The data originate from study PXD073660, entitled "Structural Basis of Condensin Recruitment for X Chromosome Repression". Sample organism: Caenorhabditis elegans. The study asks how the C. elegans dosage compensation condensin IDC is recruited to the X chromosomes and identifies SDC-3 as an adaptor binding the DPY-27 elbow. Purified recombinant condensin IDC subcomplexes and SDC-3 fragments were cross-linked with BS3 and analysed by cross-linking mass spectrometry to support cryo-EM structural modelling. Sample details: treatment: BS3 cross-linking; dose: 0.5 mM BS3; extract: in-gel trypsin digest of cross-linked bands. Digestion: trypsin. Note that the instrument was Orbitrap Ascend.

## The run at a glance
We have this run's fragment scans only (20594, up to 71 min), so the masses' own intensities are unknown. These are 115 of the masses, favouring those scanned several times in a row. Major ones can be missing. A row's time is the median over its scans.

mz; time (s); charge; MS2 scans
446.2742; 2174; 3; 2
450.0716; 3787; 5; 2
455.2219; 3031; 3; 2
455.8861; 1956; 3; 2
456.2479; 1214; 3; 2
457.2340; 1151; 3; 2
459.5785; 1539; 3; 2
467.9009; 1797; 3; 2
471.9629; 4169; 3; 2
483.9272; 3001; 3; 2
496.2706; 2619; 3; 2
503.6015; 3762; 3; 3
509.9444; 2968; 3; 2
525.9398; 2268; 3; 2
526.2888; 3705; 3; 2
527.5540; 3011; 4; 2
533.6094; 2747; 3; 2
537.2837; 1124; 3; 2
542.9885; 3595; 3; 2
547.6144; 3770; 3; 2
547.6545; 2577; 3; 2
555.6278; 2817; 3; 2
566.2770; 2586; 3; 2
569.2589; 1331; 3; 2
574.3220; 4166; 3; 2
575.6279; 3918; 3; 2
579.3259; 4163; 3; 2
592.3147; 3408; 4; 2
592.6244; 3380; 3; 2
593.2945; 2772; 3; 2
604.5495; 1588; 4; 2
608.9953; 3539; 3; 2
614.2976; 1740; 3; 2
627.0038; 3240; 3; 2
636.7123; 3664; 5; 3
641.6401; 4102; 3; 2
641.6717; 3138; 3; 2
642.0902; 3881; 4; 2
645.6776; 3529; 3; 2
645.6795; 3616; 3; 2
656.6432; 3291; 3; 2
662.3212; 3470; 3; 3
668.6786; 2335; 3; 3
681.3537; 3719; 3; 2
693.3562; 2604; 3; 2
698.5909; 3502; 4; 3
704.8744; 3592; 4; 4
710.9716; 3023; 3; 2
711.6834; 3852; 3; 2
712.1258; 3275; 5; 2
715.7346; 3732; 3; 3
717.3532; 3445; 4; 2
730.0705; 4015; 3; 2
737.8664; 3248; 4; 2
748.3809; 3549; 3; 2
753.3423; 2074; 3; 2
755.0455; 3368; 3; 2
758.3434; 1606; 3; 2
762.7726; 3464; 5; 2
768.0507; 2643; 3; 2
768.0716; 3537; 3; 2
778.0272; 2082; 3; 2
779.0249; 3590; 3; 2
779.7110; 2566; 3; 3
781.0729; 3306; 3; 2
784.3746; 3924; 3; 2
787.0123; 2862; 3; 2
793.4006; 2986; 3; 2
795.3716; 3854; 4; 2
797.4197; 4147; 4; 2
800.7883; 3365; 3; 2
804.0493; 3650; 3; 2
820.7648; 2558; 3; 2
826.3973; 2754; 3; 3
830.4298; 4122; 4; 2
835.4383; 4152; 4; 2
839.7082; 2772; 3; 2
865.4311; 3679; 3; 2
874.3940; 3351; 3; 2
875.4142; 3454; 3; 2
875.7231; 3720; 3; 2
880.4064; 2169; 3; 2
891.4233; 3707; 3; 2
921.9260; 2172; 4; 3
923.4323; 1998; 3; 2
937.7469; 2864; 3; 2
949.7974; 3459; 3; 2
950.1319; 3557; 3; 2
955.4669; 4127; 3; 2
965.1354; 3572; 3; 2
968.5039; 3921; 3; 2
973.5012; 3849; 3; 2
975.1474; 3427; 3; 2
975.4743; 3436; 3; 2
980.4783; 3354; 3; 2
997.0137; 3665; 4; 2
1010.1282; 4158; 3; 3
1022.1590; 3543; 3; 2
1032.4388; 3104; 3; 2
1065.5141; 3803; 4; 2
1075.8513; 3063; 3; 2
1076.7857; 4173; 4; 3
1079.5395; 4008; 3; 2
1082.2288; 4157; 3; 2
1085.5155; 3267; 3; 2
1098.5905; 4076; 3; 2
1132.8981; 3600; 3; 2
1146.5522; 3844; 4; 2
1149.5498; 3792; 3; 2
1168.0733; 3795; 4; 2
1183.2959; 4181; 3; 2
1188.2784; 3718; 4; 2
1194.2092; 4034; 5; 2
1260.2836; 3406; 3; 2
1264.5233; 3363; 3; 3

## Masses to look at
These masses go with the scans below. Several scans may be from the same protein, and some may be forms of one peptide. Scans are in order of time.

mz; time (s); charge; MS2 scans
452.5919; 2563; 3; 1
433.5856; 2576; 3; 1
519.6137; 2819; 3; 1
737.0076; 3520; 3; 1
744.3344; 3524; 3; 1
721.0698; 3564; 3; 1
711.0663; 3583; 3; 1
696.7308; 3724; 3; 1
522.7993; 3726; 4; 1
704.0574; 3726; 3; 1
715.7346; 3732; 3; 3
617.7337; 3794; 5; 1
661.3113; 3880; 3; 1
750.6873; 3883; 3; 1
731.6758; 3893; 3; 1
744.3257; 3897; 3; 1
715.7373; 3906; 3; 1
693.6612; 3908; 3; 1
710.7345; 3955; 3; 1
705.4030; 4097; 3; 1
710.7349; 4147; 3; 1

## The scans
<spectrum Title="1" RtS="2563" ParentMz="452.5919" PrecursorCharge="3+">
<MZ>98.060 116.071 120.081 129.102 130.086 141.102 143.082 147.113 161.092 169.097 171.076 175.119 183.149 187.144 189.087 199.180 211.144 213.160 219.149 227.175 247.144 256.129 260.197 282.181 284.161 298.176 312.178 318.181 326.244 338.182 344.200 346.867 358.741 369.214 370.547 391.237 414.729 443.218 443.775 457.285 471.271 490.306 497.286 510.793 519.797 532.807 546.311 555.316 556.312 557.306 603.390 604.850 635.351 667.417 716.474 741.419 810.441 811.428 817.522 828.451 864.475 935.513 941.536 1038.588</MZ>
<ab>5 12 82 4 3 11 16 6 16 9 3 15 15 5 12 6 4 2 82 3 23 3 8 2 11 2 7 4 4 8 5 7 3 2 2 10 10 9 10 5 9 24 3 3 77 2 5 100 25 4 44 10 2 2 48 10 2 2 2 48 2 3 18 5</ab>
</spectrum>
Assignment: FVAPISK[+57.0215]LMHR (prob. 75%); or anything else (prob. 25%)
Annotation:
- imm(F), 120.081
- internal AP-28, 141.102
- internal AP, 169.097
- y(1), 175.119
- internal PI-28, 183.149
- internal PI, 211.144
- a(2), 219.149
- b(2), 247.144
- internal API, 282.181
- internal PIS, 298.176
- y(2), 312.178
- b(3), 318.181
- y(8)^3+, 346.867
- internal APIS, 369.214
- y(9)^3+, 370.547
- y(6)^2+, 414.729
- y(3), 443.218
- y(7)^2+, 471.271
- y(8)-18^2+, 510.793
- y(8)^2+, 519.797
- y(9)-18^2+, 546.311
- y(9)^2+, 555.316
- y(10)^2+, 604.850
- y(5), 741.419
- y(6)-18, 810.441
- y(6)-17, 811.428
- y(6), 828.451
- y(7), 941.536
- y(8), 1038.588

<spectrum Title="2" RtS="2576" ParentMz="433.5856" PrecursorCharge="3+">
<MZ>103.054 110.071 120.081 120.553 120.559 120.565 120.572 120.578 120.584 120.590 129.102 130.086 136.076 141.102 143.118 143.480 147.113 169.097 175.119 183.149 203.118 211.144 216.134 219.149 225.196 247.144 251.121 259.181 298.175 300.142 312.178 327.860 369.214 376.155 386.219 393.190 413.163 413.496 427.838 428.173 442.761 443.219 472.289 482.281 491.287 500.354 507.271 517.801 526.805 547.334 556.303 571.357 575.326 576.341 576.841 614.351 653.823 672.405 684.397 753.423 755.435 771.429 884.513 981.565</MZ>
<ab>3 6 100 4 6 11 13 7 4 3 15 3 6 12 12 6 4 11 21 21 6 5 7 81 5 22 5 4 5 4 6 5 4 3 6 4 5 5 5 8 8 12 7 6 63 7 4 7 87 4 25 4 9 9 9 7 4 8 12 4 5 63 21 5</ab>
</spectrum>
Assignment: FVAPISKLMHR (prob. 99%)
Annotation:
- imm(H), 110.071
- imm(F), 120.081
- internal AP-28, 141.102
- internal AP, 169.097
- y(1), 175.119
- internal PI-28, 183.149
- internal PI, 211.144
- internal SK, 216.134
- a(2), 219.149
- b(2), 247.144
- internal PIS, 298.175
- y(2), 312.178
- y(8)^3+, 327.860
- internal APIS, 369.214
- y(6)^2+, 386.219
- y(7)^2+, 442.761
- y(3), 443.219
- y(8)-18^2+, 482.281
- y(8)^2+, 491.287
- y(9)-18^2+, 517.801
- y(9)^2+, 526.805
- y(4), 556.303
- y(10)^2+, 576.341
- y(10)^2+ 13C, 576.841
- y(5), 684.397
- y(6)-18, 753.423
- y(6), 771.429
- y(7), 884.513
- y(8), 981.565

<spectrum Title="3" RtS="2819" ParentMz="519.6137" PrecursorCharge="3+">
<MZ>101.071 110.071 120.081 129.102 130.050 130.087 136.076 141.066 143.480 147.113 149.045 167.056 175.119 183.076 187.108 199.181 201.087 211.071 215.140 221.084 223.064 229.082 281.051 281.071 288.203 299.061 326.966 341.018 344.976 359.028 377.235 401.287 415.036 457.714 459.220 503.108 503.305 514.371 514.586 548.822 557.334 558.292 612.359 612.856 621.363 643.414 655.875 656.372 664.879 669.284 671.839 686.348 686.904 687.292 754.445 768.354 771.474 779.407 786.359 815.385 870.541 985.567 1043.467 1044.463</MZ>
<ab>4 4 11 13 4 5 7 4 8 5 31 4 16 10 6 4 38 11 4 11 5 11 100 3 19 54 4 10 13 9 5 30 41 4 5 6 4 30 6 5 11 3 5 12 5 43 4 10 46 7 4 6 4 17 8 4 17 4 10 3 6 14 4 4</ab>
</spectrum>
Assignment: [+42.0106]-DASQKDVQELLLR (prob. 80%); or anything else (prob. 20%)
Annotation:
- imm(Q), 101.071
- a(1), 130.050
- y(1), 175.119
- a(2), 201.087
- b(2)-18, 211.071
- b(2), 229.082
- y(2), 288.203
- y(6)-18^2+, 377.235
- y(3), 401.287
- b(8)^2+, 457.714
- internal SQKD, 459.220
- y(4), 514.371
- y(9)-17^2+, 548.822
- y(9)^2+, 557.334
- y(10)-18^2+, 612.359
- y(10)-17^2+, 612.856
- y(10)^2+, 621.363
- y(5), 643.414
- y(11)-18^2+, 655.875
- y(11)-17^2+, 656.372
- y(11)^2+, 664.879
- b(6)-18, 669.284
- b(6), 687.292
- y(6)-17, 754.445
- b(7)-18, 768.354
- y(6), 771.474
- b(7), 786.359
- y(7), 870.541
- y(8), 985.567
- b(9), 1043.467
- b(9) 13C, 1044.463

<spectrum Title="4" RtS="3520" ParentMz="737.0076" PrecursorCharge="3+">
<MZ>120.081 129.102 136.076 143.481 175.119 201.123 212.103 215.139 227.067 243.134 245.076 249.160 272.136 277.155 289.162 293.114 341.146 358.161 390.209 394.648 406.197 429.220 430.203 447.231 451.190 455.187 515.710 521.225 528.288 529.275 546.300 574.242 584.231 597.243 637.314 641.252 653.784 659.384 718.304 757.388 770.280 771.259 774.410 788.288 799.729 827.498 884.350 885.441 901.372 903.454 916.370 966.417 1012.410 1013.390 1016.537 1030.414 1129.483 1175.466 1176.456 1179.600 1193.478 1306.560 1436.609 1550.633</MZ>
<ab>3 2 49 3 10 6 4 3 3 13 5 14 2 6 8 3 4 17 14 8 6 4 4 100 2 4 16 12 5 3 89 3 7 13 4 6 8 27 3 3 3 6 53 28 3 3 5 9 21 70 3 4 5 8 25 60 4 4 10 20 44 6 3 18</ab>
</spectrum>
Assignment: NPNEEGM[+15.9949]LEYIEDIVGTNR (prob. 90%); or PNNEEGM[+15.9949]LEYIEDIVGTNR (prob. 5%)
The order of two neighbouring residues is in doubt.
Annotation (first sequence):
- imm(Y), 136.076
- y(1), 175.119
- b(2), 212.103
- internal LE-28, 215.139
- internal ED-18, 227.067
- internal LE, 243.134
- internal ED, 245.076
- internal YI-28, 249.160
- y(2)-17, 272.136
- internal YI, 277.155
- y(2), 289.162
- internal EY, 293.114
- internal PNE, 341.146
- internal IED, 358.161
- y(3), 390.209
- internal LEY, 406.197
- y(4)-18, 429.220
- y(4)-17, 430.203
- y(4), 447.231
- b(4), 455.187
- internal YIED, 521.225
- y(5)-18, 528.288
- y(5)-17, 529.275
- y(5), 546.300
- b(5), 584.231
- b(6), 641.252
- y(6), 659.384
- y(7)-17, 757.388
- b(7)-18, 770.280
- b(7)-17, 771.259
- y(7), 774.410
- b(7), 788.288
- b(8)-17, 884.350
- y(8)-18, 885.441
- b(8), 901.372
- y(8), 903.454
- b(9)-64, 966.417
- b(9)-18, 1012.410
- b(9)-17, 1013.390
- y(9), 1016.537
- b(9), 1030.414
- b(10)-64, 1129.483
- b(10)-18, 1175.466
- b(10)-17, 1176.456
- y(10), 1179.600
- b(10), 1193.478
- b(11), 1306.560
- b(13), 1550.633

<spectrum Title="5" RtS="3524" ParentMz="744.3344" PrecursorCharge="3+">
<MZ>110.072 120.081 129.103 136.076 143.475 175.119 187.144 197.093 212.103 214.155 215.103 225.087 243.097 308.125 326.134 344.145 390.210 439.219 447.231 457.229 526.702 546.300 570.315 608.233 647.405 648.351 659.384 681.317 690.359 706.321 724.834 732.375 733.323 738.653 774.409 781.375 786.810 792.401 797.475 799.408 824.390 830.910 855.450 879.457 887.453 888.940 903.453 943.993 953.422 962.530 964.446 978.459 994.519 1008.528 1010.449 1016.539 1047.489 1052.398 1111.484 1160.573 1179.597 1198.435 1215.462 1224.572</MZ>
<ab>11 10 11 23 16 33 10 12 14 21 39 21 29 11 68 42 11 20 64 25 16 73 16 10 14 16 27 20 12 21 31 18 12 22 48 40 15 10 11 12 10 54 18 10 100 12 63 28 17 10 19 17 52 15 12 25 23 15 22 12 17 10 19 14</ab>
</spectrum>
Compared with scan 4, this peptide measures about 21.98 Da heavier. Recurring here: that scan's y(3), y(4), y(5), y(6), y(7), y(8), y(9) and y(10). Moved by the same mass: that scan's b(9) to 1052.398, b(10) to 1215.462.
Assignment: NPNEEGM[+15.9949]LEYIEDIVGTNR and a sodium ion in place of a proton (+21.982 Da), position not fixed by the fragments (prob. 90%)
Annotation:
- imm(Y), 136.076
- y(1), 175.119
- b(2), 212.103
- y(3), 390.210
- y(4), 447.231
- internal EDIV, 457.229
- y(5), 546.300
- y(6), 659.384
- y(18)^3+, 706.321
- precursor-17^3+, 738.653
- y(7), 774.409
- y(8), 903.453
- y(16)^2+, 953.422
- y(17)^2+, 1010.449
- y(9), 1016.539
- b(9), 1052.398
- y(10), 1179.597
- b(10)-17, 1198.435
- b(10), 1215.462

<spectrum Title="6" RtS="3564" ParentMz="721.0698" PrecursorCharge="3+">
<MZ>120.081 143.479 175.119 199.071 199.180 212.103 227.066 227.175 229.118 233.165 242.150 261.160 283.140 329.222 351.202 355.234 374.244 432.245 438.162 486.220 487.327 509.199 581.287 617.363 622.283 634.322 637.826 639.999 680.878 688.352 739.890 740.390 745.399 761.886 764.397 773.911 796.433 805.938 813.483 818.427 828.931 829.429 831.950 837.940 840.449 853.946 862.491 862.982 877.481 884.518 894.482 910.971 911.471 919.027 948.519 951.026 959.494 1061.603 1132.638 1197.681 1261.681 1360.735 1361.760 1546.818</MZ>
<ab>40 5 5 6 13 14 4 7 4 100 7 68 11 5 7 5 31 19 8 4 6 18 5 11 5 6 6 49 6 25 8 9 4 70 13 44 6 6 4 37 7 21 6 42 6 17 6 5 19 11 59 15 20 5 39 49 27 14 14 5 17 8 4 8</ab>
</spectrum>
Assignment: FLILQGEVEAIALM[+15.9949]K[+57.0215]PTSK (prob. 90%)
Annotation:
- imm(F), 120.081
- internal LI-28, 199.180
- internal LI, 227.175
- internal EV, 229.118
- a(2), 233.165
- internal LQ, 242.150
- b(2), 261.160
- internal ILQ, 355.234
- b(3), 374.244
- y(4), 432.245
- b(4), 487.327
- y(5), 617.363
- y(12)^2+, 680.878
- y(13)^2+, 745.399
- y(6), 764.397
- y(14)^2+, 773.911
- y(15)-64^2+, 805.938
- y(7)-64, 813.483
- y(15)-18^2+, 828.931
- y(15)-17^2+, 829.429
- y(15)^2+, 837.940
- y(7), 877.481
- y(8)-64, 884.518
- y(16)^2+, 894.482
- y(17)-64^2+, 919.027
- y(8), 948.519
- y(17)^2+, 951.026
- y(9), 1061.603
- y(10), 1132.638
- y(11)-64, 1197.681
- y(11), 1261.681
- y(14), 1546.818

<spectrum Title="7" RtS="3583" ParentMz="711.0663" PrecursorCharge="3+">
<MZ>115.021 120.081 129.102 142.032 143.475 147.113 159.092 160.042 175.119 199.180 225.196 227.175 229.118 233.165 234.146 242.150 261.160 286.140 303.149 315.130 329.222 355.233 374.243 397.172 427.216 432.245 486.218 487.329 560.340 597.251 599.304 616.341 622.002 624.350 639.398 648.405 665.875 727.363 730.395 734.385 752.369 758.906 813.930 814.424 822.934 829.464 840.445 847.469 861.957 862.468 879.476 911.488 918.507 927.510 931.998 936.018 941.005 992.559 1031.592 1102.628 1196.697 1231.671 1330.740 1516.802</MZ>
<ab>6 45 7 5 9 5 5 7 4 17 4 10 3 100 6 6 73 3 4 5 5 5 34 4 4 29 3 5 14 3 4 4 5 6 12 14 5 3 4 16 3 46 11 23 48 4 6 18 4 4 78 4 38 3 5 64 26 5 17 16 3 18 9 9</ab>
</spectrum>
Assignment: no confident match

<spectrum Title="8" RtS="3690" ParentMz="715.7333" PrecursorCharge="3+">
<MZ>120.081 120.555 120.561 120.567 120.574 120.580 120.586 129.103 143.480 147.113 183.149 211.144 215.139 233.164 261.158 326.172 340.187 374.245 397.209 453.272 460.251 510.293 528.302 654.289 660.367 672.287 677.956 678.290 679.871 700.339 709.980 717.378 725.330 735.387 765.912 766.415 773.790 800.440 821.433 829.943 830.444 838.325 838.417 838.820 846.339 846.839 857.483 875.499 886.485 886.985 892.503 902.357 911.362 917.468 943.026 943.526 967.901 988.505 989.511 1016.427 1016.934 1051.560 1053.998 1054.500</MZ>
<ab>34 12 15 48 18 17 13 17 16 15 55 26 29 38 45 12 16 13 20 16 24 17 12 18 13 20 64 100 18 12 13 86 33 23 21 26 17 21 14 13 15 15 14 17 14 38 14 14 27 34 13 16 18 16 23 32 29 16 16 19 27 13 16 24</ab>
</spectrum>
Assignment: FLILQGEVE[+57.0215]AIALMKPTSK (prob. 20%); or FLILQGE[+57.0215]VEAIALMKPTSK (prob. 15%); or anything else (prob. 65%)
Localization is not certain.
Annotation (first sequence):
- imm(F), 120.081
- y(1)-18, 129.103
- y(1), 147.113
- a(2), 233.164
- b(2), 261.158
- b(3), 374.245
- y(14)^2+, 765.912
- y(14)^2+ 13C, 766.415
- y(15)-17^2+, 821.433
- y(15)^2+, 829.943
- y(15)^2+ 13C, 830.444
- b(15)^2+, 857.483
- y(8), 875.499
- y(16)^2+, 886.485
- y(16)^2+ 13C, 886.985
- y(17)^2+, 943.026
- y(17)^2+ 13C, 943.526

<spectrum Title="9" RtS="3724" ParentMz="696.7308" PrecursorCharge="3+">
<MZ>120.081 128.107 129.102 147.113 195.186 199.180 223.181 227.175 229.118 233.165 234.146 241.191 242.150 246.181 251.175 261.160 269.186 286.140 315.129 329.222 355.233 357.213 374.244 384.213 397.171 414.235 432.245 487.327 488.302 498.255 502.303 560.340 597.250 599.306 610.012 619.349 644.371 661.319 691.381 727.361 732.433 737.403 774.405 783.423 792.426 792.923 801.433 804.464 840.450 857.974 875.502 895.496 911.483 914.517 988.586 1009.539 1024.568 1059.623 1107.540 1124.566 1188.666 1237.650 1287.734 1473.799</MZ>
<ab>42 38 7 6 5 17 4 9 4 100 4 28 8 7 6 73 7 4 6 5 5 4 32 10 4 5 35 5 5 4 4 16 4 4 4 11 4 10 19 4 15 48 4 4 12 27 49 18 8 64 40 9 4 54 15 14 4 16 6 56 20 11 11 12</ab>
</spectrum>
Against scan 6, this peptide measures about 73.02 Da lighter. Shared peaks include scan 6's b(2), b(3), b(4) and y(4). Shifted by that mass: scan 6's y(6) to 691.381, y(7) to 804.464, y(8) to 875.502, y(9) to 988.586, y(10) to 1059.623.
Assignment: FLILQGEVEAIALMKPTSK (prob. 99%)
Annotation:
- imm(F), 120.081
- y(1)-18, 129.102
- y(1), 147.113
- internal LI-28, 199.180
- internal LI, 227.175
- internal EV, 229.118
- a(2), 233.165
- y(2), 234.146
- internal LQ, 242.150
- b(2), 261.160
- internal GEV, 286.140
- internal QGE, 315.129
- internal ILQ, 355.233
- b(3), 374.244
- y(4)-18, 414.235
- y(4), 432.245
- b(4), 487.327
- y(5), 560.340
- y(17)^3+, 610.012
- y(12)^2+, 644.371
- y(6), 691.381
- y(14)^2+, 737.403
- y(15)-18^2+, 792.426
- y(15)-17^2+, 792.923
- y(15)^2+, 801.433
- y(7), 804.464
- y(16)^2+, 857.974
- y(8), 875.502
- y(17)^2+, 914.517
- y(9), 988.586
- y(10), 1059.623
- y(11), 1188.666
- y(12), 1287.734
- y(14), 1473.799

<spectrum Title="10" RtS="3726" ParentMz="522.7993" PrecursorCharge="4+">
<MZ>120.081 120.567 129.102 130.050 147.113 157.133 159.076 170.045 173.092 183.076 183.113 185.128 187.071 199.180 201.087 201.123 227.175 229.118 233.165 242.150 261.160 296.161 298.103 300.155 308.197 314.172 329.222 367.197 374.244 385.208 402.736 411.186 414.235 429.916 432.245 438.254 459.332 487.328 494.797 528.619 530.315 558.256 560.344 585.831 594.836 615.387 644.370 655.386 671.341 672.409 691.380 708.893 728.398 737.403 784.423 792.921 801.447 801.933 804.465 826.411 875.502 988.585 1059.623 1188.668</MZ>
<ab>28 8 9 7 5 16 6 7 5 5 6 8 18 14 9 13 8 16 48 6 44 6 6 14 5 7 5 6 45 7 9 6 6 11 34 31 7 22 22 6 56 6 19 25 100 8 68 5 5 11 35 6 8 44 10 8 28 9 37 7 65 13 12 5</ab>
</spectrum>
Same neutral mass as scan 9, at another charge and at about the same time. The peaks in common include scan 9's y(6), y(7), y(8), y(9), y(10), y(11), y(12)^2+ and y(14)^2+.
Assignment: FLILQGEVEAIALMKPTSK (prob. 99%)
Annotation:
- imm(F), 120.081
- y(1)-18, 129.102
- y(1), 147.113
- internal AI-28, 157.133
- internal GE-28, 159.076
- internal EA-28, 173.092
- internal EA-18, 183.076
- internal AI, 185.128
- internal GE, 187.071
- internal LI-28, 199.180
- internal EA, 201.087
- internal EV-28, 201.123
- internal LI, 227.175
- internal EV, 229.118
- a(2), 233.165
- internal LQ, 242.150
- b(2), 261.160
- internal EAI-18, 296.161
- internal VEA, 300.155
- internal EAI, 314.172
- b(3), 374.244
- internal EAIA, 385.208
- y(7)^2+, 402.736
- y(4)-18, 414.235
- y(12)^3+, 429.916
- y(4), 432.245
- y(8)^2+, 438.254
- a(4), 459.332
- b(4), 487.328
- y(9)^2+, 494.797
- y(10)^2+, 530.315
- y(5), 560.344
- y(11)-18^2+, 585.831
- y(11)^2+, 594.836
- b(5), 615.387
- y(12)^2+, 644.370
- b(6)-17, 655.386
- b(6), 672.409
- y(6), 691.380
- y(13)^2+, 708.893
- y(14)-18^2+, 728.398
- y(14)^2+, 737.403
- b(7)-17, 784.423
- y(15)-17^2+, 792.921
- b(7), 801.447
- y(7), 804.465
- y(8), 875.502
- y(9), 988.585
- y(10), 1059.623
- y(11), 1188.668

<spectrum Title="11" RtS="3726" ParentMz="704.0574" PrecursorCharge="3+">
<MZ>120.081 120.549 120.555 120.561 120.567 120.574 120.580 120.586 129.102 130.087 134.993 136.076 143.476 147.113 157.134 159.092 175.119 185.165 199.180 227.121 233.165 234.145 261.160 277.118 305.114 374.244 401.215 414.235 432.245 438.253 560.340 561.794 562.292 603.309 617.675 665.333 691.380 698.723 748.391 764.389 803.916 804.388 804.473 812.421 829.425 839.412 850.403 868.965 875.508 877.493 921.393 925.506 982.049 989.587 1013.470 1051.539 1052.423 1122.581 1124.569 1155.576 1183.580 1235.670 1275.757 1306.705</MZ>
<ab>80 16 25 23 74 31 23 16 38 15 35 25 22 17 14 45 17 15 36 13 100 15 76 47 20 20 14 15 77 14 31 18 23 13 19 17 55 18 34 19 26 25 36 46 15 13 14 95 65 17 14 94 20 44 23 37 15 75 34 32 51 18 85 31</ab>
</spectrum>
Compared with scan 9, the neutral mass is about 21.98 Da heavier. The peaks in common include scan 9's b(2), b(3), y(1), y(2), y(4), y(5), y(6) and y(8). Shifted by that mass, divided by the ion's charge: that scan's y(14)^2+ to 748.391, y(15)^2+ to 812.421, y(16)^2+ to 868.965, y(17)^2+ to 925.506.
Assignment: FLILQGEVEAIALMKPTSK plus a sodium ion in place of a proton (+21.982 Da), site not determined (prob. 90%)
Annotation:
- imm(F), 120.081
- y(1)-18, 129.102
- y(1)-17, 130.087
- y(1), 147.113
- a(2), 233.165
- y(2), 234.145
- b(2), 261.160
- b(3), 374.244
- y(4)-18, 414.235
- y(4), 432.245
- y(8)^2+, 438.253
- y(5), 560.340
- y(6), 691.380
- y(14)^2+, 748.391
- y(15)-17^2+, 803.916
- y(15)^2+, 812.421
- y(16)^2+, 868.965
- y(8), 875.508
- y(17)^2+, 925.506
- y(18)^2+, 982.049
- b(9), 1051.539
- b(10), 1122.581
- b(11), 1235.670
- b(12), 1306.705

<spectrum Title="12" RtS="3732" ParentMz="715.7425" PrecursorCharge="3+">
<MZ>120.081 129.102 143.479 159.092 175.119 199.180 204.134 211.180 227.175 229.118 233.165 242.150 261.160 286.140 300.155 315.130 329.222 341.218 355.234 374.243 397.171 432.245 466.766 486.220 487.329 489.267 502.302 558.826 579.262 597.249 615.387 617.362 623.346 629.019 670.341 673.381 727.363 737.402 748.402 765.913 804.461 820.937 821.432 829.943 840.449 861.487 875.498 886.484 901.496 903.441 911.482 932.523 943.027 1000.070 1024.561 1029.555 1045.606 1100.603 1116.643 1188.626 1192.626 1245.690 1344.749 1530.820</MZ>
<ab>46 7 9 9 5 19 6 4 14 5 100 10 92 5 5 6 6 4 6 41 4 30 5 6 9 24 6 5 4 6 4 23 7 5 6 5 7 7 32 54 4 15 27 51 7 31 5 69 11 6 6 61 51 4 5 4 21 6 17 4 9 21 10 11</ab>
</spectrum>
Assignment: FLILQGEVEAIALMK[+57.0215]PTSK (prob. 30%); or FLILQGEVEAIALMKPTSK[+57.0215] (prob. 10%); or anything else (prob. 60%)
Localization is not certain.
Annotation (first sequence):
- imm(F), 120.081
- y(1)-18, 129.102
- internal LI-28, 199.180
- internal LI, 227.175
- internal EV, 229.118
- a(2), 233.165
- internal LQ, 242.150
- b(2), 261.160
- internal GEV, 286.140
- internal VEA, 300.155
- internal QGE, 315.130
- internal ILQ, 355.234
- b(3), 374.243
- y(4), 432.245
- y(8)^2+, 466.766
- b(4), 487.329
- y(10)^2+, 558.826
- b(5), 615.387
- y(5), 617.362
- y(11)^2+, 623.346
- y(17)^3+, 629.019
- y(13)^2+, 737.402
- y(6), 748.402
- y(14)^2+, 765.913
- y(15)-18^2+, 820.937
- y(15)-17^2+, 821.432
- y(15)^2+, 829.943
- y(7), 861.487
- y(16)^2+, 886.484
- y(8), 932.523
- y(17)^2+, 943.027
- b(9), 1029.555
- y(9), 1045.606
- b(10), 1100.603
- y(10), 1116.643
- y(11), 1245.690
- y(12), 1344.749
- y(14), 1530.820

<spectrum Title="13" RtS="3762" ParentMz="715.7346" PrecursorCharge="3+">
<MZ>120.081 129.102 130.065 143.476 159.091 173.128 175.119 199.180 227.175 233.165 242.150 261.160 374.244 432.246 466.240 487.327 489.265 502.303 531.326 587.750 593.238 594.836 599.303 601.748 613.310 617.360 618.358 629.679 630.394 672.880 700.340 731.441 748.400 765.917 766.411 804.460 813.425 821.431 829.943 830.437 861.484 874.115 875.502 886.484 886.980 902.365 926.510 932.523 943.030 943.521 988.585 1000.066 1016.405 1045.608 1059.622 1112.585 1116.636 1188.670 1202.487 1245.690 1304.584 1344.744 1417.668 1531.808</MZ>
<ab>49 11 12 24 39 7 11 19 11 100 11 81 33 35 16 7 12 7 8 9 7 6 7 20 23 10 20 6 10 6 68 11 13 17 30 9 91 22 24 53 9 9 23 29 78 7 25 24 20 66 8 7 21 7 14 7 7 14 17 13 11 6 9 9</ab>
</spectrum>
Against scan 9, this peptide measures about 57.01 Da heavier. Shared peaks include that scan's b(2), b(3), b(4) and y(4). Shifted by that mass: that scan's y(5) to 617.360, y(6) to 748.400, y(7) to 861.484, y(8) to 932.523, y(9) to 1045.608.
Assignment: FLILQGEVEAIALMK[+57.0215]PTSK (prob. 70%); or anything else (prob. 30%)
Annotation:
- imm(F), 120.081
- y(1)-18, 129.102
- y(3)-18^2+, 159.091
- internal LI-28, 199.180
- internal LI, 227.175
- a(2), 233.165
- internal LQ, 242.150
- b(2), 261.160
- b(3), 374.244
- y(4), 432.246
- b(4), 487.327
- y(5), 617.360
- y(12)^2+, 672.880
- y(6), 748.400
- y(14)^2+, 765.917
- y(15)-17^2+, 821.431
- y(15)^2+, 829.943
- y(7), 861.484
- y(16)^2+, 886.484
- y(8), 932.523
- y(17)^2+, 943.030
- y(9), 1045.608
- y(10), 1116.636
- y(11), 1245.690
- y(12), 1344.744

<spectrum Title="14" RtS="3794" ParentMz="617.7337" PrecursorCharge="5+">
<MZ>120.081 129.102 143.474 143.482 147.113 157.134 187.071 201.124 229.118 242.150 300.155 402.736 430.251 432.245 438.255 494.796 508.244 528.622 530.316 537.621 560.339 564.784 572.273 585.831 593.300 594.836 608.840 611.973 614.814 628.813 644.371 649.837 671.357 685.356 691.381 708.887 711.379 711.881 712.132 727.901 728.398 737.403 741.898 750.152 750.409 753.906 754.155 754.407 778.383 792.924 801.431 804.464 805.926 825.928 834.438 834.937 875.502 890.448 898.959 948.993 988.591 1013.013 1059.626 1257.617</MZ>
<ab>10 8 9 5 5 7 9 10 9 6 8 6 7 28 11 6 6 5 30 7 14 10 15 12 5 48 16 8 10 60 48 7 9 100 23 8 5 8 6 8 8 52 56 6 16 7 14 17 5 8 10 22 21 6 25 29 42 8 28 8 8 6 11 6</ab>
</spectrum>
Assignment: AGIDMTHNRFLILQGEVEAIALMKPTSK at M+1 (prob. 99%)
Annotation:
- imm(F), 120.081
- y(1)-18, 129.102
- y(1), 147.113
- internal GE, 187.071
- internal ID-28, 201.124
- internal ID, 229.118
- b(3), 242.150
- internal VEA, 300.155
- y(7)^2+, 402.736
- y(4), 432.245
- y(8)^2+, 438.255
- y(9)^2+, 494.796
- y(10)^2+, 530.316
- b(14)^3+, 537.621
- y(5), 560.339
- b(10)^2+, 572.273
- y(11)-18^2+, 585.831
- y(11)^2+, 594.836
- b(11)^2+, 628.813
- y(12)^2+, 644.371
- b(12)^2+, 685.356
- y(6), 691.381
- y(13)^2+, 708.887
- y(14)-18^2+, 728.398
- y(14)^2+, 737.403
- b(13)^2+, 741.898
- y(15)-17^2+, 792.924
- y(15)^2+, 801.431
- y(7), 804.464
- b(14)^2+, 805.926
- b(15)-17^2+, 825.928
- b(15)^2+, 834.438
- b(15)^2+ 13C, 834.937
- y(8), 875.502
- b(16)-17^2+, 890.448
- b(16)^2+, 898.959
- y(9), 988.591
- b(18)^2+, 1013.013
- y(10), 1059.626

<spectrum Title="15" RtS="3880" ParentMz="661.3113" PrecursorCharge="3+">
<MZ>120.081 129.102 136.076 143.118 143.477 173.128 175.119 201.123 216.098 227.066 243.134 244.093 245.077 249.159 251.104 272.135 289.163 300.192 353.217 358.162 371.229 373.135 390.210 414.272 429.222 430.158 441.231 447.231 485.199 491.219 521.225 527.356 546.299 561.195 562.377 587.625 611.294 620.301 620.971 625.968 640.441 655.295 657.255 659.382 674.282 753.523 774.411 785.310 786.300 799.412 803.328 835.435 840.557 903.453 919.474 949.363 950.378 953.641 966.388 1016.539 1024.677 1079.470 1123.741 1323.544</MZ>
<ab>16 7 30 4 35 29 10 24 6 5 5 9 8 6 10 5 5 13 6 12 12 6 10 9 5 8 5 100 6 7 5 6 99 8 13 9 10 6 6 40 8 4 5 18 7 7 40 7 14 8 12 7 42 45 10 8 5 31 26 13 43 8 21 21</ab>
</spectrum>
Relative to scan 4, this peptide measures about 227.09 Da lighter. The peaks in common include that scan's y(2), y(3), y(4), y(5), y(6), y(7), y(8) and y(9). Moved by the same mass: that scan's b(7) to 561.195 (b(5) here), b(8) to 674.282 (b(6) here), b(9) to 803.328 (b(7) here), b(10) to 966.388 (b(8) here), b(11) to 1079.470 (b(9) here).
Assignment: NEEGMLEYIEDIVGTNR (prob. 99%)
Annotation:
- imm(Y), 136.076
- y(1), 175.119
- a(2), 216.098
- b(2)-17, 227.066
- internal LE, 243.134
- b(2), 244.093
- internal ED, 245.077
- y(2)-17, 272.135
- y(2), 289.163
- internal IED, 358.162
- internal IVGT, 371.229
- b(3), 373.135
- y(3), 390.210
- y(4)-18, 429.222
- b(4), 430.158
- y(4), 447.231
- internal YIED, 521.225
- y(5), 546.299
- b(5), 561.195
- b(6)-17, 657.255
- y(6), 659.382
- b(6), 674.282
- y(7), 774.411
- b(7)-18, 785.310
- b(7)-17, 786.300
- b(7), 803.328
- y(8), 903.453
- b(8)-17, 949.363
- b(8), 966.388
- y(9), 1016.539
- b(9), 1079.470
- b(11), 1323.544

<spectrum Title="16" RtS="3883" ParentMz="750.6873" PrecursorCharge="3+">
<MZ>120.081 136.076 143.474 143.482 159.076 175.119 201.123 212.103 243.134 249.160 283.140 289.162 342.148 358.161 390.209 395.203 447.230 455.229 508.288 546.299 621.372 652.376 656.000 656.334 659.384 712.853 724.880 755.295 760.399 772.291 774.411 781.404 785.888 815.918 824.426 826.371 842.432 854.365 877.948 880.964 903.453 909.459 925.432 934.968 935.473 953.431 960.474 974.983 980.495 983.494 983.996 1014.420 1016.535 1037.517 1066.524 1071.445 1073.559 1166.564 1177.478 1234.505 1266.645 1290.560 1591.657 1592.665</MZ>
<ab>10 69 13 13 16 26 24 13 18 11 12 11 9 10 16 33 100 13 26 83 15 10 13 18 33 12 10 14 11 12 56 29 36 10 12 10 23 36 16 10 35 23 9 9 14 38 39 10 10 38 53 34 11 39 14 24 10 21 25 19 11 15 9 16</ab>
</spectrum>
Assignment: NPNEEGMLEYIE[+57.0215]DIVGTNR (prob. 35%); or anything else (prob. 65%)
Annotation:
- imm(Y), 136.076
- y(1), 175.119
- b(2), 212.103
- y(2), 289.162
- y(3), 390.209
- y(4), 447.230
- y(5), 546.299
- y(6), 659.384
- b(7), 772.291
- y(7), 774.411
- y(8), 960.474
- b(9), 1014.420
- y(9), 1073.559
- b(10), 1177.478
- b(11), 1290.560
- b(13), 1591.657
- b(13) 13C, 1592.665

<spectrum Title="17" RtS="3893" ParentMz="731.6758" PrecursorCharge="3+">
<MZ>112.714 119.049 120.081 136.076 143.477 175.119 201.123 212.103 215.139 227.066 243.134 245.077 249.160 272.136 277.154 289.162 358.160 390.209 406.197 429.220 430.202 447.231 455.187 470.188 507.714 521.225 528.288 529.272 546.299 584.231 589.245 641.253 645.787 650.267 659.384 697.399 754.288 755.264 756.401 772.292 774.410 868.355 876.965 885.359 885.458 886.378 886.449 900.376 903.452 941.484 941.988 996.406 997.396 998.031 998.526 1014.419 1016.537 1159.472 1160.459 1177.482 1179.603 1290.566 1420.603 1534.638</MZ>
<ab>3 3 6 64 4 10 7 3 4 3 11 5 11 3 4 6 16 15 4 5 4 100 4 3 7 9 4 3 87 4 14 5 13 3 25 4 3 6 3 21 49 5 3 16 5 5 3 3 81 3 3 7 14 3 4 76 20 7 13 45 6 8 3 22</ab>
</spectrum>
Relative to scan 4, the neutral mass is about 16.00 Da lighter. Recurring here: scan 4's y(3), y(4), y(5), y(6), y(7), y(8), y(9) and y(10). Moved by the same mass: scan 4's b(7) to 772.292, b(9) to 1014.419, b(10) to 1177.482, b(11) to 1290.566, b(13) to 1534.638.
Assignment: NPNEEGMLEYIEDIVGTNR (prob. 98%)
Annotation:
- imm(Y), 136.076
- y(1), 175.119
- b(2), 212.103
- internal LE-28, 215.139
- internal ED-18, 227.066
- internal LE, 243.134
- internal ED, 245.077
- internal YI-28, 249.160
- y(2)-17, 272.136
- internal YI, 277.154
- y(2), 289.162
- internal IED, 358.160
- y(3), 390.209
- internal LEY, 406.197
- y(4)-18, 429.220
- y(4)-17, 430.202
- y(4), 447.231
- b(4), 455.187
- internal PNEE, 470.188
- internal YIED, 521.225
- y(5)-18, 528.288
- y(5)-17, 529.272
- y(5), 546.299
- b(5), 584.231
- b(6), 641.253
- y(6), 659.384
- b(7)-18, 754.288
- b(7)-17, 755.264
- y(7)-18, 756.401
- b(7), 772.292
- y(7), 774.410
- b(8)-17, 868.355
- y(8), 903.452
- b(9)-18, 996.406
- b(9)-17, 997.396
- y(9)-18, 998.526
- b(9), 1014.419
- y(9), 1016.537
- b(10)-18, 1159.472
- b(10)-17, 1160.459
- b(10), 1177.482
- y(10), 1179.603
- b(11), 1290.566
- b(13), 1534.638

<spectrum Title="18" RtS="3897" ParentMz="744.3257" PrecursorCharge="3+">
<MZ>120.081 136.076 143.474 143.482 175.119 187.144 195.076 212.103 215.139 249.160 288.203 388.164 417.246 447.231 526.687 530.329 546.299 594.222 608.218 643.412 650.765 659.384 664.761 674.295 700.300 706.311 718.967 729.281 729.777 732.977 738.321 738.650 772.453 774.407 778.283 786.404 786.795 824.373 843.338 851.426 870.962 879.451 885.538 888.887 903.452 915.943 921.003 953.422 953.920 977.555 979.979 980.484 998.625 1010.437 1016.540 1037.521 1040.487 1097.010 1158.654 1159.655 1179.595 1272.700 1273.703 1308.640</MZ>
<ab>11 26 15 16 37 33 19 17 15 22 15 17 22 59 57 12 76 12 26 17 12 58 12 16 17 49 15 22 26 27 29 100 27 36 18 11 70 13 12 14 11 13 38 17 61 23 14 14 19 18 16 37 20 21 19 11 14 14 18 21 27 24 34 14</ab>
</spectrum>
Compared with scan 17, the neutral mass is about 37.95 Da heavier. The peaks in common include that scan's y(1), y(4), y(5), y(6), y(7), y(8), y(9) and y(10).
Assignment: NPNEEGMLEYIEDIVGTNR + a calcium ion in place of two protons (+37.947 Da) (site open) (prob. 90%)
Annotation:
- imm(Y), 136.076
- y(1), 175.119
- b(2)-17, 195.076
- b(2), 212.103
- y(4), 447.231
- y(5), 546.299
- y(6), 659.384
- y(18)^3+, 706.311
- precursor-18^3+, 738.321
- precursor-17^3+, 738.650
- y(7), 774.407
- y(15)^2+, 888.887
- y(8), 903.452
- y(16)^2+, 953.422
- y(16)^2+ 13C, 953.920
- y(17)^2+, 1010.437
- y(9), 1016.540
- y(10), 1179.595
- y(11), 1308.640

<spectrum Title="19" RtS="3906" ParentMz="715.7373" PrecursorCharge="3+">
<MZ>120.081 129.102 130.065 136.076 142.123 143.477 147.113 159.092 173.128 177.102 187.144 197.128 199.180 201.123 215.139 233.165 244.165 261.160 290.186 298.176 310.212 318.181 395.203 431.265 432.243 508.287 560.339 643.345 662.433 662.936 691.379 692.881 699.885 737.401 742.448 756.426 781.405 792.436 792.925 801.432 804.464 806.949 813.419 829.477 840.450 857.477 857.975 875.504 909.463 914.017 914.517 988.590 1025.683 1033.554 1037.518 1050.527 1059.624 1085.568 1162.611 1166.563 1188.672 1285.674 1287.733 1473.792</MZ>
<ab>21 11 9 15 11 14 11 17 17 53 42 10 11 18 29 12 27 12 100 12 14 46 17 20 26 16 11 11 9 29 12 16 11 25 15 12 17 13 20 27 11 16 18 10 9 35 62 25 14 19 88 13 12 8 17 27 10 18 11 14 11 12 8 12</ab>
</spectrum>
Assignment: [+57.0215]-FLILQGEVEAIALMKPTSK (prob. 50%); or anything else (prob. 50%)
Annotation:
- imm(F), 120.081
- y(1)-18, 129.102
- y(1), 147.113
- a(1), 177.102
- a(2), 290.186
- b(2), 318.181
- b(3), 431.265
- y(4), 432.243
- y(5), 560.339
- y(6), 691.379
- y(13)-18^2+, 699.885
- y(14)^2+, 737.401
- y(15)-17^2+, 792.925
- y(15)^2+, 801.432
- y(7), 804.464
- b(15)^2+, 857.477
- y(16)^2+, 857.975
- y(8), 875.504
- y(17)^2+, 914.517
- y(9), 988.590
- y(10), 1059.624
- y(11), 1188.672
- y(12), 1287.733
- y(14), 1473.792

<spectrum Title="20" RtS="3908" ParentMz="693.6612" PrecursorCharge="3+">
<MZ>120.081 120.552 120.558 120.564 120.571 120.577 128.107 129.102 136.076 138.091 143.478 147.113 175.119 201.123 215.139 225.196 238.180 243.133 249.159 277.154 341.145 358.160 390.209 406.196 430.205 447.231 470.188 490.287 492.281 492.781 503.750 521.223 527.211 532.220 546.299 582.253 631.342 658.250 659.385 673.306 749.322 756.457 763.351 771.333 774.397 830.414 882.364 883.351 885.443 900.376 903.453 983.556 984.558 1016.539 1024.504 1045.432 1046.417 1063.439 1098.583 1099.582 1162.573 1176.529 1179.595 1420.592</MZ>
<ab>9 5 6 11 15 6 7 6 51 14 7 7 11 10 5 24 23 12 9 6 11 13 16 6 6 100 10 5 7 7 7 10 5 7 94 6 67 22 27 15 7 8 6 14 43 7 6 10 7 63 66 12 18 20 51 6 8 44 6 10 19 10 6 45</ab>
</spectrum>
Against scan 15, the neutral mass is about 97.05 Da heavier. Shared peaks include scan 15's y(1), y(3), y(4), y(5), y(6), y(8) and y(9). Shifted by that mass: scan 15's b(2) to 341.145 (b(3) here), b(3) to 470.188 (b(4) here), b(4) to 527.211 (b(5) here), b(5) to 658.250 (b(6) here), b(6) to 771.333 (b(7) here).
Assignment: PNEEGMLEYIEDIVGTNR (prob. 99%)
Annotation:
- imm(Y), 136.076
- y(1), 175.119
- internal LE-28, 215.139
- internal LE, 243.133
- internal YI-28, 249.159
- internal YI, 277.154
- b(3), 341.145
- internal IED, 358.160
- y(3), 390.209
- internal LEY, 406.196
- y(4)-17, 430.205
- y(4), 447.231
- b(4), 470.188
- internal YIED, 521.223
- b(5), 527.211
- y(5), 546.299
- b(6), 658.250
- y(6), 659.385
- b(7), 771.333
- b(8)-18, 882.364
- b(8)-17, 883.351
- y(8)-18, 885.443
- b(8), 900.376
- y(8), 903.453
- y(9), 1016.539
- b(9)-18, 1045.432
- b(9)-17, 1046.417
- b(9), 1063.439
- y(10)-17, 1162.573
- b(10), 1176.529
- y(10), 1179.595
- b(12), 1420.592

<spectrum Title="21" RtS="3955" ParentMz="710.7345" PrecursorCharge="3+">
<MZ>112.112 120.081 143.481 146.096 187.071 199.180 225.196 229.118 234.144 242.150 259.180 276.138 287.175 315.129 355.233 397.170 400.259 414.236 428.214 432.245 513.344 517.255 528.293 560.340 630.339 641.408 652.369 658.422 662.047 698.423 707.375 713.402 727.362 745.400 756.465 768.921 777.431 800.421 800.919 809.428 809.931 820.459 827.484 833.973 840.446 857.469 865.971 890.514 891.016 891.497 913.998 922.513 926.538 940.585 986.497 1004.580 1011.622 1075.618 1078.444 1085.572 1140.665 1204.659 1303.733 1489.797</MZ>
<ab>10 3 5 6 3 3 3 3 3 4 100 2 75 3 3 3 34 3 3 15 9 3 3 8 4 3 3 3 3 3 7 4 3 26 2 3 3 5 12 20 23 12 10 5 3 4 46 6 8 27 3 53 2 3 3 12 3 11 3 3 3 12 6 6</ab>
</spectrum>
Against scan 9, the neutral mass is about 42.01 Da heavier. Recurring here: scan 9's y(2), y(4) and y(5).
Assignment: [+26.0157]-FLILQGEVEAIALM[+15.9949]KPTSK (prob. 70%); or anything else (prob. 30%)
Annotation:
- imm(F), 120.081
- a(1), 146.096
- internal GE, 187.071
- internal EV, 229.118
- y(2), 234.144
- internal LQ, 242.150
- a(2), 259.180
- internal M[+15.9949]K, 276.138
- b(2), 287.175
- internal QGE, 315.129
- internal ILQ, 355.233
- b(3), 400.259
- y(4)-18, 414.236
- internal LQGE, 428.214
- y(4), 432.245
- b(4), 513.344
- y(5), 560.340
- b(5), 641.408
- y(12)^2+, 652.369
- b(6), 698.423
- y(6), 707.375
- y(14)-64^2+, 713.402
- y(14)^2+, 745.400
- y(7)-64, 756.465
- y(15)-64^2+, 777.431
- y(15)-18^2+, 800.421
- y(15)-17^2+, 800.919
- y(15)^2+, 809.428
- y(15)^2+ 13C, 809.931
- y(7), 820.459
- y(16)-64^2+, 833.973
- y(16)^2+, 865.971
- y(17)-64^2+, 890.514
- y(17)-64^2+ 13C, 891.016
- y(8), 891.497
- y(17)-17^2+, 913.998
- y(17)^2+, 922.513
- b(8), 926.538
- y(9)-64, 940.585
- y(9), 1004.580
- y(10)-64, 1011.622
- y(10), 1075.618
- y(11)-64, 1140.665
- y(11), 1204.659
- y(12), 1303.733
- y(14), 1489.797

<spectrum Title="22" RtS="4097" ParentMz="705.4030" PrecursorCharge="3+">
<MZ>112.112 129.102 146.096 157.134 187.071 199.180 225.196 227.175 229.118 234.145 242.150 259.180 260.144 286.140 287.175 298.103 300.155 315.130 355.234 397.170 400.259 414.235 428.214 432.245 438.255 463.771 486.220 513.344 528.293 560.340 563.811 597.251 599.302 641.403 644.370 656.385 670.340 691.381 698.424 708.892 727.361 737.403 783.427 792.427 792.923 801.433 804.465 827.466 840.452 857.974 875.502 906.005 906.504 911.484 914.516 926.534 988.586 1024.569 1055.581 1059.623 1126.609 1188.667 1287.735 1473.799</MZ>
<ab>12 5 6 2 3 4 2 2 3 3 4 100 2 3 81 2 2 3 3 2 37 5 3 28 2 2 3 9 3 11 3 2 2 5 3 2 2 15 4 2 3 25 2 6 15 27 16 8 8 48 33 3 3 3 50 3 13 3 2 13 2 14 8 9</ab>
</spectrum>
Relative to scan 9, this peptide measures about 26.02 Da heavier. Shared peaks include scan 9's y(11), y(12), y(12)^2+, y(14), y(14)^2+, y(15)^2+, y(16)^2+ and y(17)^2+. Shifted by that mass: that scan's b(2) to 287.175, b(3) to 400.259, b(4) to 513.344.
Assignment: [+26.0157]-FLILQGEVEAIALMKPTSK (prob. 70%); or anything else (prob. 30%)
Annotation:
- y(1)-18, 129.102
- a(1), 146.096
- internal GE, 187.071
- internal LI-28, 199.180
- internal LI, 227.175
- internal EV, 229.118
- y(2), 234.145
- internal LQ, 242.150
- a(2), 259.180
- internal MK, 260.144
- internal GEV, 286.140
- b(2), 287.175
- internal VEA, 300.155
- internal QGE, 315.130
- internal ILQ, 355.234
- b(3), 400.259
- y(4)-18, 414.235
- internal LQGE, 428.214
- y(4), 432.245
- y(8)^2+, 438.255
- b(4), 513.344
- y(5), 560.340
- b(5), 641.403
- y(12)^2+, 644.370
- y(6), 691.381
- b(6), 698.424
- y(13)^2+, 708.892
- y(14)^2+, 737.403
- y(15)-18^2+, 792.427
- y(15)-17^2+, 792.923
- y(15)^2+, 801.433
- y(7), 804.465
- b(7), 827.466
- y(16)^2+, 857.974
- y(8), 875.502
- y(17)-17^2+, 906.005
- y(17)-17^2+ 13C, 906.504
- y(17)^2+, 914.516
- b(8), 926.534
- y(9), 988.586
- b(9), 1055.581
- y(10), 1059.623
- b(10), 1126.609
- y(11), 1188.667
- y(12), 1287.735
- y(14), 1473.799

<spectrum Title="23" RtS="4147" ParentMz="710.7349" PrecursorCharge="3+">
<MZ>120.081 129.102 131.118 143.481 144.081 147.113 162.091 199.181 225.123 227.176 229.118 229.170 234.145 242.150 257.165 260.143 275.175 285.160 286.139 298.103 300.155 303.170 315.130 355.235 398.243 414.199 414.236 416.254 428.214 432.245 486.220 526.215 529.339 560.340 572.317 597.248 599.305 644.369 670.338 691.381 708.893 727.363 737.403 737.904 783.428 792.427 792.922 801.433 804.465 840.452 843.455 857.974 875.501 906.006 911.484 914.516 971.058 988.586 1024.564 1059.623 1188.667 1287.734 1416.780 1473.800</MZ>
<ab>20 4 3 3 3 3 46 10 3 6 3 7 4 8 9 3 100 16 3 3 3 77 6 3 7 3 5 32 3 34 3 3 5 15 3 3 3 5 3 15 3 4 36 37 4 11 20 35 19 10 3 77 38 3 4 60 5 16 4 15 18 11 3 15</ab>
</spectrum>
Against scan 9, this peptide measures about 42.01 Da heavier. Shared peaks include scan 9's y(11), y(12), y(12)^2+, y(14), y(14)^2+, y(15)^2+, y(16)^2+ and y(17)^2+. Shifted by that mass: that scan's b(2) to 303.170, b(3) to 416.254, b(4) to 529.339.
Assignment: [+42.0106]-FLILQGEVEAIALMKPTSK (prob. 70%); or anything else (prob. 30%)
Annotation:
- imm(F), 120.081
- y(1)-18, 129.102
- y(1), 147.113
- a(1), 162.091
- internal LI-28, 199.181
- internal LI, 227.176
- internal EV, 229.118
- y(2), 234.145
- internal LQ, 242.150
- internal MK, 260.143
- a(2), 275.175
- b(2)-18, 285.160
- internal GEV, 286.139
- internal VEA, 300.155
- b(2), 303.170
- internal QGE, 315.130
- internal ILQ, 355.235
- b(3)-18, 398.243
- internal QGEV, 414.199
- y(4)-18, 414.236
- b(3), 416.254
- internal LQGE, 428.214
- y(4), 432.245
- b(4), 529.339
- y(5), 560.340
- y(16)^3+, 572.317
- y(12)^2+, 644.369
- y(6), 691.381
- y(13)^2+, 708.893
- y(14)^2+, 737.403
- y(14)^2+ 13C, 737.904
- y(15)-18^2+, 792.427
- y(15)-17^2+, 792.922
- y(15)^2+, 801.433
- y(7), 804.465
- b(7), 843.455
- y(16)^2+, 857.974
- y(8), 875.501
- y(17)-17^2+, 906.006
- y(17)^2+, 914.516
- y(18)^2+, 971.058
- y(9), 988.586
- y(10), 1059.623
- y(11), 1188.667
- y(12), 1287.734
- y(13), 1416.780
- y(14), 1473.800

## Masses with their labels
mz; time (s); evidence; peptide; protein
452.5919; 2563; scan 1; FVAPISK[+57.0215]LMHR (uncertain); dpy-27, if the peptide is right
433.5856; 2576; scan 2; FVAPISKLMHR; dpy-27
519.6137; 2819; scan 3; [+42.0106]-DASQKDVQELLLR (uncertain); dpy-27, if the peptide is right
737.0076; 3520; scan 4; NPNEEGM[+15.9949]LEYIEDIVGTNR; dpy-27
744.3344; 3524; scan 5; NPNEEGM[+15.9949]LEYIEDIVGTNR and a sodium ion in place of a proton (+21.982 Da), position not fixed by the fragments; dpy-27
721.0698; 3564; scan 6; FLILQGEVEAIALM[+15.9949]K[+57.0215]PTSK; dpy-27
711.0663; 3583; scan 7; unknown; -
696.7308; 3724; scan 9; FLILQGEVEAIALMKPTSK; dpy-27
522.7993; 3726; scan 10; FLILQGEVEAIALMKPTSK; dpy-27
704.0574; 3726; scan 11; FLILQGEVEAIALMKPTSK + a sodium ion in place of a proton (+21.982 Da) (site open); dpy-27
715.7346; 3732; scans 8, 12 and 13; FLILQGEVEAIALMK[+57.0215]PTSK (uncertain); dpy-27, if the peptide is right
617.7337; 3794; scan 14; AGIDMTHNRFLILQGEVEAIALMKPTSK at M+1; dpy-27
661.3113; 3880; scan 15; NEEGMLEYIEDIVGTNR; dpy-27
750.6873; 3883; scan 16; NPNEEGMLEYIE[+57.0215]DIVGTNR (only a guess); dpy-27, if the peptide is right
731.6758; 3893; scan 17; NPNEEGMLEYIEDIVGTNR; dpy-27
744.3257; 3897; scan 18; NPNEEGMLEYIEDIVGTNR with a calcium ion in place of two protons (+37.947 Da); the site is not settled; dpy-27
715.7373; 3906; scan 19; [+57.0215]-FLILQGEVEAIALMKPTSK (only a guess); dpy-27, if the peptide is right
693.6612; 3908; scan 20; PNEEGMLEYIEDIVGTNR; dpy-27
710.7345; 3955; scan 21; [+26.0157]-FLILQGEVEAIALM[+15.9949]KPTSK (uncertain); dpy-27, if the peptide is right
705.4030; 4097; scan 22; [+26.0157]-FLILQGEVEAIALMKPTSK (uncertain); dpy-27, if the peptide is right
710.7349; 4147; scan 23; [+42.0106]-FLILQGEVEAIALMKPTSK (uncertain); dpy-27, if the peptide is right

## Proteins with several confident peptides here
- Scans 2, 4, 5, 6, 9, 10, 11, 14, 15, 17, 18 and 20: 6 peptides of Chromosome condensation protein dpy-27 (dpy-27, P48996). These scans cover residues 225-282 of its 1469 residues. Scans 1, 3, 8, 12, 13, 16, 19, 21, 22 and 23 may belong here too.